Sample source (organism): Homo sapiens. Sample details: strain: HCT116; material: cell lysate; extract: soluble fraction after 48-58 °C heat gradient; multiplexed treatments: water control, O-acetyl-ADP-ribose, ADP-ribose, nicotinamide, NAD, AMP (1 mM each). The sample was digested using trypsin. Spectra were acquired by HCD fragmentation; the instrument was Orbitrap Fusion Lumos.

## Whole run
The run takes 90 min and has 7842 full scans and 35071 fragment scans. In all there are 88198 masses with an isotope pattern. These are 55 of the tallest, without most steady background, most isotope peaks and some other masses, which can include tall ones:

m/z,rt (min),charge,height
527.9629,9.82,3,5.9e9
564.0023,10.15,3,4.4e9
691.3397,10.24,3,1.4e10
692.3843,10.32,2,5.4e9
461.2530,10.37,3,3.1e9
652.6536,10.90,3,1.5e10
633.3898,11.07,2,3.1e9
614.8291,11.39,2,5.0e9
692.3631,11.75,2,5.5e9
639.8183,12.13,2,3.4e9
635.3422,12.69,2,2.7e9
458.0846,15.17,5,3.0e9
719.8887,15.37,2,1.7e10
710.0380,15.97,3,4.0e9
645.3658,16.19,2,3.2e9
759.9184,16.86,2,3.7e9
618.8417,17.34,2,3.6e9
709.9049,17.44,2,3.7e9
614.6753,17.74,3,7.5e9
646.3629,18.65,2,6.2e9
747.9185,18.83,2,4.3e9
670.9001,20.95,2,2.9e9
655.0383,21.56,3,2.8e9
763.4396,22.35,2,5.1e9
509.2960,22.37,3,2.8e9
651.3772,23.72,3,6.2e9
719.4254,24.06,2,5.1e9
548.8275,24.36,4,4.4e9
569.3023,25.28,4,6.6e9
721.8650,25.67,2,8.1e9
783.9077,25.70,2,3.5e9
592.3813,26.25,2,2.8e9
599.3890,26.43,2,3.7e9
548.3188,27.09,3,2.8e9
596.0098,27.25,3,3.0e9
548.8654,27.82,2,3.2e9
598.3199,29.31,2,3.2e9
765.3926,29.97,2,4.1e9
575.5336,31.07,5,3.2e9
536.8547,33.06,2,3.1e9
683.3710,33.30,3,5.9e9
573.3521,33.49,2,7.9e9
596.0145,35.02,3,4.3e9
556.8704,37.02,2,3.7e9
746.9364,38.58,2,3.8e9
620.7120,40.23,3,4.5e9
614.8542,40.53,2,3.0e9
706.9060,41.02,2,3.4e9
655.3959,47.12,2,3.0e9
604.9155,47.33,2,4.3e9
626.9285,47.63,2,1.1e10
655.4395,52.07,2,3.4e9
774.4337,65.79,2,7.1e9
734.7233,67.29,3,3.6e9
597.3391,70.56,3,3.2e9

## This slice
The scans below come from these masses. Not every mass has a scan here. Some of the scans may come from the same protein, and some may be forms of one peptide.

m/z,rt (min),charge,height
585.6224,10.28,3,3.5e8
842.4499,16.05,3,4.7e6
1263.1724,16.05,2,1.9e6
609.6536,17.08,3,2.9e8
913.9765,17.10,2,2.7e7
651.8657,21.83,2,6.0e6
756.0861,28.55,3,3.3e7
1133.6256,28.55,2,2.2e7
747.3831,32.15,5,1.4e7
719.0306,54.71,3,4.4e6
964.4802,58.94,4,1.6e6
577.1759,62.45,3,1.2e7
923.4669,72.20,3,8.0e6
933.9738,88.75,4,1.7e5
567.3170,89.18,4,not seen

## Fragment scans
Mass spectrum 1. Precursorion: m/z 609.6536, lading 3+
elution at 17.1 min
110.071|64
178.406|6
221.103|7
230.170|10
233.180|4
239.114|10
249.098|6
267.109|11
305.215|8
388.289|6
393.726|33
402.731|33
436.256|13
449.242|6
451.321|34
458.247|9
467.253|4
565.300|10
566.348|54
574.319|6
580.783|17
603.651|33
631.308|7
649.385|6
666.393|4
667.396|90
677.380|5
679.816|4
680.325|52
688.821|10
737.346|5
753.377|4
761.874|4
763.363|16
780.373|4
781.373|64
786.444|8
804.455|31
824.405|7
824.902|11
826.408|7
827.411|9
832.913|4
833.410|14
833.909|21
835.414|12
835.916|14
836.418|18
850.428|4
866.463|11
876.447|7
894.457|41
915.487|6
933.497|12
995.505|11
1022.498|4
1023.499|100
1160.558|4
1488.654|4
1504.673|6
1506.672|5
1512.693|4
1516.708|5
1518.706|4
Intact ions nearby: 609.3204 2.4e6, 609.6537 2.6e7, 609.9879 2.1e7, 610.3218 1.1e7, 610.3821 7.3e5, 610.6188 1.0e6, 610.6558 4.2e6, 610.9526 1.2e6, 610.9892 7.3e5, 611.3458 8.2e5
Assignments: {"110.071": "imm. H", "221.103": "HT-H2O internal", "239.114": "HT internal", "249.098": "EH-H2O internal", "267.109": "EH internal", "305.215": "whole tag", "393.726": "y4-H2O++", "402.731": "y4++", "436.256": "b1", "451.321": "y1", "458.247": "y5-H2O++", "467.253": "y5++", "565.300": "b2", "566.348": "y2", "574.319": "y7++", "580.783": "b7++", "603.651": "precursor-H2O+++", "631.308": "b8++", "649.385": "y3-H2O", "667.396": "y3", "679.816": "b9-H2O++", "680.325": "b3", "688.821": "b9++", "753.377": "a4", "763.363": "b4-H2O", "781.373": "b4", "786.444": "y4-H2O", "804.455": "y4", "866.463": "a5", "876.447": "b5-H2O", "894.457": "b5", "915.487": "y5-H2O", "933.497": "y5", "995.505": "a6", "1023.499": "b6", "1160.558": "b7"}
Peptide candidates:
  (tmtpro)-MEDTLEHTDK(tmtpro): almost certain, 99%

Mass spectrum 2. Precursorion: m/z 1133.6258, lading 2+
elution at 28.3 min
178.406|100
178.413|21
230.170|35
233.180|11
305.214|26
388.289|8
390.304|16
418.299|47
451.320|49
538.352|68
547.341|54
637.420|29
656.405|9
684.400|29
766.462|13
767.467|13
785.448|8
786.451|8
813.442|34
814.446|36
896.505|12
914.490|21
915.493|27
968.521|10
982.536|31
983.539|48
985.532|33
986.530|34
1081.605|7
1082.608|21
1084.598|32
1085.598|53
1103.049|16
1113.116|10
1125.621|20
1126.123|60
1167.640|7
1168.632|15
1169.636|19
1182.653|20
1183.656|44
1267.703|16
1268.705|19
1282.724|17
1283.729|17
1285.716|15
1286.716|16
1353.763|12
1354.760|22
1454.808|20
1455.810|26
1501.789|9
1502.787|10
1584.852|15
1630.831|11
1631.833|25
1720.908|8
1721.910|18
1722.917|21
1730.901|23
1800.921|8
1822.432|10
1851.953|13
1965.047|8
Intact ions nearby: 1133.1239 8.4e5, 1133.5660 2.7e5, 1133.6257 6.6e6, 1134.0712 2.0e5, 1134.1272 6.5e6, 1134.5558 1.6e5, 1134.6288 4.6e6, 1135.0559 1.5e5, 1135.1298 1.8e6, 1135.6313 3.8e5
Assignments: {"305.214": "whole tag", "390.304": "a1", "418.299": "b1", "451.320": "y1", "538.352": "y2", "547.341": "b2", "637.420": "y3", "656.405": "a3", "684.400": "b3", "766.462": "y4", "785.448": "a4", "813.442": "b4", "814.446": "b4 isotope", "914.490": "b5", "982.536": "y6", "985.532": "b6", "986.530": "b6 isotope", "1081.605": "y7", "1084.598": "b7", "1167.640": "b8-H2O", "1182.653": "y8"}
Peptide candidates:
  (tmtpro)-LEHETAVTVSEEVSK(tmtpro): almost certain, 99%

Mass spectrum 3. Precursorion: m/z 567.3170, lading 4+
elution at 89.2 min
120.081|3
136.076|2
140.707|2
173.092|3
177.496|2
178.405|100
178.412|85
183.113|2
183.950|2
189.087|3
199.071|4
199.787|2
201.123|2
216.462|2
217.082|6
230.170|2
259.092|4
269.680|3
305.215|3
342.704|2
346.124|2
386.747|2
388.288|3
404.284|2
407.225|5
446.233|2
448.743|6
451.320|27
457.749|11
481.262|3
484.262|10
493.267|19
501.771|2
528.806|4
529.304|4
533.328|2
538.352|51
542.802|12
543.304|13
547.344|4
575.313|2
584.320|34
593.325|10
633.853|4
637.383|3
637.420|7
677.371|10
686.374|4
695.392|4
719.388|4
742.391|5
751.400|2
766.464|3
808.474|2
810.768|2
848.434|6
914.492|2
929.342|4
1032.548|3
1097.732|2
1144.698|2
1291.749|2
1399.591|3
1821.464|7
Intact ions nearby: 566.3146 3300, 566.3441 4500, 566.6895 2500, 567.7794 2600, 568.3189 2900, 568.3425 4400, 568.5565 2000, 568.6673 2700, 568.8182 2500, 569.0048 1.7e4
Same neutral mass as scan 2, in a different charge state, but 61 min later. Shared peaks include that scan's b2, b5, y1, y2, y3 and y4.
Assignments: {"173.092": "TA internal", "183.113": "VT-H2O internal", "189.087": "SE-CO internal", "199.071": "SE-H2O internal", "201.123": "VT internal", "217.082": "SE internal", "259.092": "EE internal", "269.680": "y2++", "305.215": "whole tag", "342.704": "b3++", "346.124": "SEE internal", "407.225": "b4++", "448.743": "b5-H2O++", "451.320": "y1", "457.749": "b5++", "484.262": "b6-H2O++", "493.267": "b6++", "538.352": "y2", "542.802": "b7++", "543.304": "b7++ isotope", "547.344": "b2", "584.320": "b8-H2O++", "593.325": "b8++", "633.853": "b9-H2O++", "637.420": "y3", "677.371": "b10-H2O++", "686.374": "b10++", "766.464": "y4", "914.492": "b5"}
Peptide candidates:
  (tmtpro)-LEHETAVTVSEEVSK(tmtpro): almost certain, 99%

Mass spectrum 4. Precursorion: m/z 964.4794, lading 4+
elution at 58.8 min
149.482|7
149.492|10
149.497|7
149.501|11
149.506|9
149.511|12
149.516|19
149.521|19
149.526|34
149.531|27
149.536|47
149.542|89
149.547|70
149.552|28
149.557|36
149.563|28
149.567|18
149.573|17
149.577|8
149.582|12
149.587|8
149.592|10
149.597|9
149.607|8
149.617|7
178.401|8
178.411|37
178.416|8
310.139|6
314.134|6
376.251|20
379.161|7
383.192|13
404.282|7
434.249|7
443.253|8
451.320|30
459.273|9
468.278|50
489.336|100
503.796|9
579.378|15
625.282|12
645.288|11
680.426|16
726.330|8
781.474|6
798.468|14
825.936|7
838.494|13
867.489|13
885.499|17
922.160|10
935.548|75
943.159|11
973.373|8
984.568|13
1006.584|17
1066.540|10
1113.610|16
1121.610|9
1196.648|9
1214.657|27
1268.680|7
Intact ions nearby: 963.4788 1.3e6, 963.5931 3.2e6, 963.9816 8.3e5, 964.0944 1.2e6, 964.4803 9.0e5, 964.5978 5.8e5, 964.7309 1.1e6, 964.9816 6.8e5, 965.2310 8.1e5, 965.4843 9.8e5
Assignments: {"310.139": "PPD internal", "314.134": "PTD internal", "376.251": "b1", "383.192": "PVAD internal", "451.320": "y1", "459.273": "y6-H2O++", "468.278": "y6++", "489.336": "b2", "503.796": "y7++", "579.378": "y2", "625.282": "PPDSVE internal", "645.288": "PVADFD internal", "680.426": "y3", "781.474": "y4", "798.468": "b5", "825.936": "y13++", "838.494": "y5", "867.489": "b6-H2O", "885.499": "b6", "935.548": "y6", "984.568": "b7", "1006.584": "y7", "1113.610": "b8", "1121.610": "y8", "1196.648": "b9-H2O", "1214.657": "b9", "1268.680": "y9"}
Peptide candidates:
  (tmtpro)-AIPPDSVETPTDSETDGSTPVADFDAPGTTQK(tmtpro): almost certain, 99%

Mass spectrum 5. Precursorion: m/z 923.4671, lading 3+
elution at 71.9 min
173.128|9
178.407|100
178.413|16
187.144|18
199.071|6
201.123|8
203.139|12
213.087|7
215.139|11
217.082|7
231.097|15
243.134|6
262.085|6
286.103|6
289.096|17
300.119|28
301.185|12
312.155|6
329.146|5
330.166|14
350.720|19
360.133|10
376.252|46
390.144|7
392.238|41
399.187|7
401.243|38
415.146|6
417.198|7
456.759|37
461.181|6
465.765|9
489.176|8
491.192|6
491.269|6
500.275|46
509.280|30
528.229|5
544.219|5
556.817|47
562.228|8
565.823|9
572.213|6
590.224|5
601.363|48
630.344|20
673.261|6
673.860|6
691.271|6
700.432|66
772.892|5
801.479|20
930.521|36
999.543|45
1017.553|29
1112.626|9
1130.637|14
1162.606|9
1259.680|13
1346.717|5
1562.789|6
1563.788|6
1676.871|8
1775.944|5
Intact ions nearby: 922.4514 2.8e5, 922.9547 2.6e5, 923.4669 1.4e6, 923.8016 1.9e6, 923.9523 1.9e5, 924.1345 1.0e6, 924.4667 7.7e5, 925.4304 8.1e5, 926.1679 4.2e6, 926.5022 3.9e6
Assignments: {"203.139": "y2", "312.155": "VTE-H2O internal", "329.146": "QAE internal", "330.166": "VTE internal", "360.133": "C(cam)QA internal", "376.252": "b1", "390.144": "TC(cam)Q internal", "417.198": "VTES internal", "461.181": "TC(cam)QA internal", "489.176": "C(cam)QAE internal", "491.192": "TTC(cam)Q internal", "601.363": "b3", "700.432": "b4", "801.479": "b5", "930.521": "b6", "999.543": "b7-H2O", "1017.553": "b7", "1112.626": "b8-H2O", "1130.637": "b8", "1259.680": "b9", "1346.717": "b10", "1562.789": "b12", "1563.788": "b12 isotope"}
Peptide candidates:
  (tmtpro)-APQVTESIESSELVTTC(cam)QAETLA: almost certain, 99%

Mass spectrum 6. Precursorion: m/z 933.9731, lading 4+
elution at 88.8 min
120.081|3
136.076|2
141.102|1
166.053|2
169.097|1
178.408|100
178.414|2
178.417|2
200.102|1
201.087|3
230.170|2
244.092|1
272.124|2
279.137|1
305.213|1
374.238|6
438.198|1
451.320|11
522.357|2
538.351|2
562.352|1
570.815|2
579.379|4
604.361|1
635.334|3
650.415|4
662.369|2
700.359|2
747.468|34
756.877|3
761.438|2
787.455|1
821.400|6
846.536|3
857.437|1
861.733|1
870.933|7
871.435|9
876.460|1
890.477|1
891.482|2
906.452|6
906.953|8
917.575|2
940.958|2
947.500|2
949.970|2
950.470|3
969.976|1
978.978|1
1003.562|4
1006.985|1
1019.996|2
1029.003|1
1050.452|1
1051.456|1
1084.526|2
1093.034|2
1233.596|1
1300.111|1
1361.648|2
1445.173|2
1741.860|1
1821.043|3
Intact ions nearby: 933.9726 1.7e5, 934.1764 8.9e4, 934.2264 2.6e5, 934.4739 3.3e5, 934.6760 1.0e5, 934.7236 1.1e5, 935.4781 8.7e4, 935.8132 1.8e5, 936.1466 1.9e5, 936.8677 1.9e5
Assignments: {"272.124": "AEA internal", "305.213": "whole tag", "374.238": "y4++", "451.320": "y1", "562.352": "y2-NH3", "570.815": "b7++", "579.379": "y2", "635.334": "b8++", "650.415": "y3", "662.369": "b3", "747.468": "y4", "756.877": "b10++", "761.438": "b4", "821.400": "b11++", "846.536": "y5", "870.933": "b12++", "871.435": "b12++ isotope", "890.477": "b5", "891.482": "b5 isotope", "906.452": "b13++", "906.953": "b13++ isotope", "917.575": "y6", "940.958": "b14-H2O++", "949.970": "b14++", "950.470": "b14++ isotope", "1003.562": "b6", "1019.996": "b16-H2O++", "1029.003": "b16++", "1084.526": "b17-NH3++", "1093.034": "b17++", "1300.111": "b22-NH3++"}
Peptide candidates:
  (tmtpro)-DEIVEIHEENEVASGTQSGGTEAEAVPAQK(tmtpro): almost certain, 99%

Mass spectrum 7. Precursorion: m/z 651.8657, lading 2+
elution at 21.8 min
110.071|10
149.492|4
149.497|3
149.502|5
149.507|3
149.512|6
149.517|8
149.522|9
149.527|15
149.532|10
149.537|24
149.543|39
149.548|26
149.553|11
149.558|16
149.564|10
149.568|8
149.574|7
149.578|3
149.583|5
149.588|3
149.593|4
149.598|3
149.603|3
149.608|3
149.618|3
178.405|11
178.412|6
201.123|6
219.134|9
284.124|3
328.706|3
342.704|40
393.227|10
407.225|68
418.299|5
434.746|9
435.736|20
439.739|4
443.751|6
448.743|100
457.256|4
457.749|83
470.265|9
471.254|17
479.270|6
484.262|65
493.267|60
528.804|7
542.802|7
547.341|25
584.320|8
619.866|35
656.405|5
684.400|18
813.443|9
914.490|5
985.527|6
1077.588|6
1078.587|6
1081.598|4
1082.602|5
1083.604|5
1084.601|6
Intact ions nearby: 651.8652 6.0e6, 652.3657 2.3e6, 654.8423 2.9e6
Against scan 2, the neutral mass is about 963.52 Da lighter. Recurring here: scan 2's b1, b2, b3, b4, b5, b6 and b7. Shifted by that mass: scan 2's y8 to 219.134 (y2 here).
Assignments: {"110.071": "imm. H", "201.123": "y2-H2O", "219.134": "y2", "407.225": "b4++", "418.299": "b1", "448.743": "b5-H2O++", "457.749": "b5++", "484.262": "b6-H2O++", "493.267": "b6++", "542.802": "b7++", "547.341": "b2", "584.320": "b8-H2O++", "656.405": "a3", "684.400": "b3", "813.443": "b4", "914.490": "b5", "985.527": "b6", "1084.601": "b7"}
Peptide candidates:
  (tmtpro)-LEHETAVTV: almost certain, 99%

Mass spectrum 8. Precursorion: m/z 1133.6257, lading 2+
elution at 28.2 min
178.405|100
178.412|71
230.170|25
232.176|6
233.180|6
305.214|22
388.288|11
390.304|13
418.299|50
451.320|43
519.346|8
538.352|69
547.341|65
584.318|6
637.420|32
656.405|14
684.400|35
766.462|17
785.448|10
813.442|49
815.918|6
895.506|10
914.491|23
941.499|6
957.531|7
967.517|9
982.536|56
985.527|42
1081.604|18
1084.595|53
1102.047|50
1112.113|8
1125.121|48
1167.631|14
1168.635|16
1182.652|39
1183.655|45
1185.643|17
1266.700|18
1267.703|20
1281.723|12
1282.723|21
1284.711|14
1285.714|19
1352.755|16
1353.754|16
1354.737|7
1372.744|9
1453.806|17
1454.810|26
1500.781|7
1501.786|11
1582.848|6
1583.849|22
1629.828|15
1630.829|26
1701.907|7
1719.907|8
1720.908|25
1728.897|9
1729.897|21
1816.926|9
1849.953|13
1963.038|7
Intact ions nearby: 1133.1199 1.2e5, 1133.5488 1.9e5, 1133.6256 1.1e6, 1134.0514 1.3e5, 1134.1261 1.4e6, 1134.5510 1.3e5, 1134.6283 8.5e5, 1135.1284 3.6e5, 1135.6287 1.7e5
The same precursor as scan 2 and at about the same time. Shared peaks include that scan's b7, y1, y2, y3, y4, y6, y7 and y8.
Assignments: {"305.214": "whole tag", "390.304": "a1", "418.299": "b1", "451.320": "y1", "519.346": "a2", "538.352": "y2", "547.341": "b2", "584.318": "b8-H2O++", "637.420": "y3", "656.405": "a3", "684.400": "b3", "766.462": "y4", "785.448": "a4", "813.442": "b4", "895.506": "y5", "914.491": "b5", "957.531": "a6", "967.517": "b6-H2O", "982.536": "y6", "985.527": "b6", "1081.604": "y7", "1084.595": "b7", "1125.121": "precursor-NH3++", "1167.631": "b8-H2O", "1168.635": "b8-H2O isotope", "1182.652": "y8", "1183.655": "y8 isotope", "1185.643": "b8", "1266.700": "b9-H2O", "1267.703": "b9-H2O isotope", "1281.723": "y9", "1284.711": "b9", "1285.714": "b9 isotope", "1352.755": "y10", "1353.754": "y10 isotope", "1453.806": "y11", "1454.810": "y11 isotope", "1500.781": "b11", "1501.786": "b11 isotope", "1582.848": "y12", "1629.828": "b12", "1630.829": "b12 isotope", "1701.907": "y13-H2O", "1719.907": "y13", "1728.897": "b13"}
Peptide candidates:
  (tmtpro)-LEHETAVTVSEEVSK(tmtpro): almost certain, 99%

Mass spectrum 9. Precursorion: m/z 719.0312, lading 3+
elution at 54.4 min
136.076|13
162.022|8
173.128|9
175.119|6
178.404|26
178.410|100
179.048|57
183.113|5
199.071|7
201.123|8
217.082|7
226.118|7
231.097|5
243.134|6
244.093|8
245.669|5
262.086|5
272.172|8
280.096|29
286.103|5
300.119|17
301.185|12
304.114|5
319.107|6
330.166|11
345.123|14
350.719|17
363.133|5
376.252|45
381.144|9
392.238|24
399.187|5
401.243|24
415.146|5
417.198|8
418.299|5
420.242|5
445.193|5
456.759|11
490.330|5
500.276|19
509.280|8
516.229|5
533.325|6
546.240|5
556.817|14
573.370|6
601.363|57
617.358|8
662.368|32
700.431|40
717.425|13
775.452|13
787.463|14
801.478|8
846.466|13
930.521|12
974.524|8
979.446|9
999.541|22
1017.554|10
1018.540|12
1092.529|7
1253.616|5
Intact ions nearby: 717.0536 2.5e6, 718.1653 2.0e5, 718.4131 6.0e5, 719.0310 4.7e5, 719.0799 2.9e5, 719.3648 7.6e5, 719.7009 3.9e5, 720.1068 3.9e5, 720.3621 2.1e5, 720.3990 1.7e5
Against scan 5, the neutral mass is about 613.31 Da lighter. The peaks in common include scan 5's b1, b3, b4, b5, b6 and b7.
Assignments: {"179.048": "y1", "262.086": "y2-H2O", "280.096": "y2", "286.103": "ESS-H2O internal", "304.114": "ESS internal", "330.166": "VTE internal", "363.133": "y3-H2O", "376.252": "b1", "381.144": "y3", "417.198": "VTES internal", "573.370": "a3", "601.363": "b3", "700.431": "b4", "801.478": "b5", "930.521": "b6", "999.541": "b7-H2O", "1017.554": "b7"}
Peptide candidates:
  (tmtpro)-APQVTESIESSELVTTC(cam): almost certain, 99%

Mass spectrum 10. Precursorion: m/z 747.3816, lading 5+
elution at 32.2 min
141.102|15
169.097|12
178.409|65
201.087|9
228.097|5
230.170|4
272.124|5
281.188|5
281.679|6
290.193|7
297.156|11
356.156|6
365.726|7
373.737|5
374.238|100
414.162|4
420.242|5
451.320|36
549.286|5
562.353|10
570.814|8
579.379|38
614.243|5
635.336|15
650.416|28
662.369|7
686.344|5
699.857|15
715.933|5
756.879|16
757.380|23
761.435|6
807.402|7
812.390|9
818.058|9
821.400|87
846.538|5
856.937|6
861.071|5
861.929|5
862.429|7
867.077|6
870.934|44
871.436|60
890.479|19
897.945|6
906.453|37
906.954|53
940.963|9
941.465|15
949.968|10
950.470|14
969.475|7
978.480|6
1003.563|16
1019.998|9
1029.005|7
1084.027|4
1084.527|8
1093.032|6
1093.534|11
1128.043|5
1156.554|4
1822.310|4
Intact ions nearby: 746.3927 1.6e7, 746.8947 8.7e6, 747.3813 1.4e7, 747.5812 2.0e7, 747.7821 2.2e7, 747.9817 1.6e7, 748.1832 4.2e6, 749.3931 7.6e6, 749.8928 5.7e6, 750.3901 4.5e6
Same neutral mass as scan 6, at another charge, but 57 min earlier. Shared peaks include that scan's b14++, b16++, b17++, y1, y2, y3, y4++ and y5.
Assignments: {"141.102": "PA-CO internal", "169.097": "PA internal", "201.087": "EA internal", "272.124": "AEA internal", "281.679": "y2-NH3++", "290.193": "y2++", "297.156": "PAQ internal", "365.726": "y4-NH3++", "374.238": "y4++", "420.242": "b1", "451.320": "y1", "549.286": "b2", "562.353": "y2-NH3", "570.814": "b7++", "579.379": "y2", "635.336": "b8++", "650.416": "y3", "662.369": "b3", "699.857": "b9++", "756.879": "b10++", "757.380": "b10++ isotope", "761.435": "b4", "812.390": "b11-H2O++", "821.400": "b11++", "846.538": "y5", "861.929": "b12-H2O++", "862.429": "b12-NH3++", "870.934": "b12++", "871.436": "b12++ isotope", "890.479": "b5", "897.945": "b13-NH3++", "906.453": "b13++", "906.954": "b13++ isotope", "940.963": "b14-H2O++", "941.465": "b14-NH3++", "949.968": "b14++", "950.470": "b14++ isotope", "969.475": "b15-H2O++", "978.480": "b15++", "1003.563": "b6", "1019.998": "b16-H2O++", "1029.005": "b16++", "1084.027": "b17-H2O++", "1084.527": "b17-NH3++", "1093.032": "b17++", "1093.534": "b17++ isotope", "1128.043": "b18-NH3++", "1156.554": "b19-NH3++"}
Peptide candidates:
  (tmtpro)-DEIVEIHEENEVASGTQSGGTEAEAVPAQK(tmtpro): almost certain, 99%

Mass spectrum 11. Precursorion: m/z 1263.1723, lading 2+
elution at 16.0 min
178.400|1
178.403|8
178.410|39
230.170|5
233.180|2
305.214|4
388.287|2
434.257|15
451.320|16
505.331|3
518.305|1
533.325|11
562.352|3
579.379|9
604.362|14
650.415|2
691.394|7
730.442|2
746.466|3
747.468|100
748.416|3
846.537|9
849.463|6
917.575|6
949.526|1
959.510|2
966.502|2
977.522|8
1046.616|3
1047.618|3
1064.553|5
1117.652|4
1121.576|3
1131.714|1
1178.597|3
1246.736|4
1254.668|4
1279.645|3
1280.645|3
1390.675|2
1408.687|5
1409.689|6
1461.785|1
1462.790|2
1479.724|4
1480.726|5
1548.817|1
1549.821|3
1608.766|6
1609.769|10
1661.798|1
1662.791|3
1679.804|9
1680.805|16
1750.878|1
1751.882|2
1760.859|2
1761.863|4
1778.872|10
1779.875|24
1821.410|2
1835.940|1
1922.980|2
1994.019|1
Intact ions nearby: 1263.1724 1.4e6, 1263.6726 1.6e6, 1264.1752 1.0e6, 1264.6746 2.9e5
Relative to scan 6, this peptide measures about 1207.53 Da lighter. The peaks in common include that scan's y1, y2, y3, y4, y5 and y6.
Assignments: {"305.214": "whole tag", "434.257": "b1", "451.320": "y1", "505.331": "a2", "533.325": "b2", "562.352": "y2-NH3", "579.379": "y2", "604.362": "b3", "650.415": "y3", "691.394": "b4", "730.442": "y4-NH3", "747.468": "y4", "748.416": "b5", "846.537": "y5", "849.463": "b6", "917.575": "y6", "949.526": "a7", "959.510": "b7-H2O", "977.522": "b7", "1046.616": "y7", "1047.618": "y7 isotope", "1064.553": "b8", "1117.652": "y8", "1121.576": "b9", "1178.597": "b10", "1254.668": "precursor-NH3++", "1279.645": "b11", "1280.645": "b11 isotope", "1390.675": "b12-H2O", "1408.687": "b12", "1409.689": "b12 isotope", "1461.785": "y12", "1462.790": "y12 isotope", "1479.724": "b13", "1480.726": "b13 isotope", "1548.817": "y13", "1549.821": "y13 isotope", "1608.766": "b14", "1609.769": "b14 isotope", "1661.798": "b15-H2O", "1662.791": "b15-NH3", "1679.804": "b15", "1680.805": "b15 isotope", "1750.878": "a16", "1751.882": "a16 isotope", "1760.859": "b16-H2O", "1778.872": "b16"}
Peptide candidates:
  (tmtpro)-EVASGTQSGGTEAEAVPAQK(tmtpro): almost certain, 99%

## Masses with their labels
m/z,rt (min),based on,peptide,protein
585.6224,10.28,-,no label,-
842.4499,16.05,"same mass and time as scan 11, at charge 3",(tmtpro)-EVASGTQSGGTEAEAVPAQK(tmtpro),AKAP12
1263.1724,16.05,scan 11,(tmtpro)-EVASGTQSGGTEAEAVPAQK(tmtpro),AKAP12
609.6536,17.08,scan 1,(tmtpro)-MEDTLEHTDK(tmtpro),AKAP12
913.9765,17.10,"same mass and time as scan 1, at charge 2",(tmtpro)-MEDTLEHTDK(tmtpro),AKAP12
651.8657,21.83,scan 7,(tmtpro)-LEHETAVTV,AKAP12
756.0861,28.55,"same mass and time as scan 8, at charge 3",(tmtpro)-LEHETAVTVSEEVSK(tmtpro),AKAP12
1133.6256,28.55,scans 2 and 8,(tmtpro)-LEHETAVTVSEEVSK(tmtpro),AKAP12
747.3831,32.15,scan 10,(tmtpro)-DEIVEIHEENEVASGTQSGGTEAEAVPAQK(tmtpro),AKAP12
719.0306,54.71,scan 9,(tmtpro)-APQVTESIESSELVTTC(cam),AKAP12
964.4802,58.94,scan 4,(tmtpro)-AIPPDSVETPTDSETDGSTPVADFDAPGTTQK(tmtpro),AKAP12
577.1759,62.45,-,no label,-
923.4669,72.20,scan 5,(tmtpro)-APQVTESIESSELVTTC(cam)QAETLA,AKAP12
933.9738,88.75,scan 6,(tmtpro)-DEIVEIHEENEVASGTQSGGTEAEAVPAQK(tmtpro),AKAP12
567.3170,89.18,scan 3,(tmtpro)-LEHETAVTVSEEVSK(tmtpro),AKAP12

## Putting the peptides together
- Scans 1, 2, 3, 4, 5, 6, 7, 8, 9, 10 and 11: 8 peptides of A-kinase anchor protein 12 (AKAP12, Q02952). These scans cover residues 1123-1145, 1157-1218, 1239-1248 and 1358-1372 of its 1782 residues.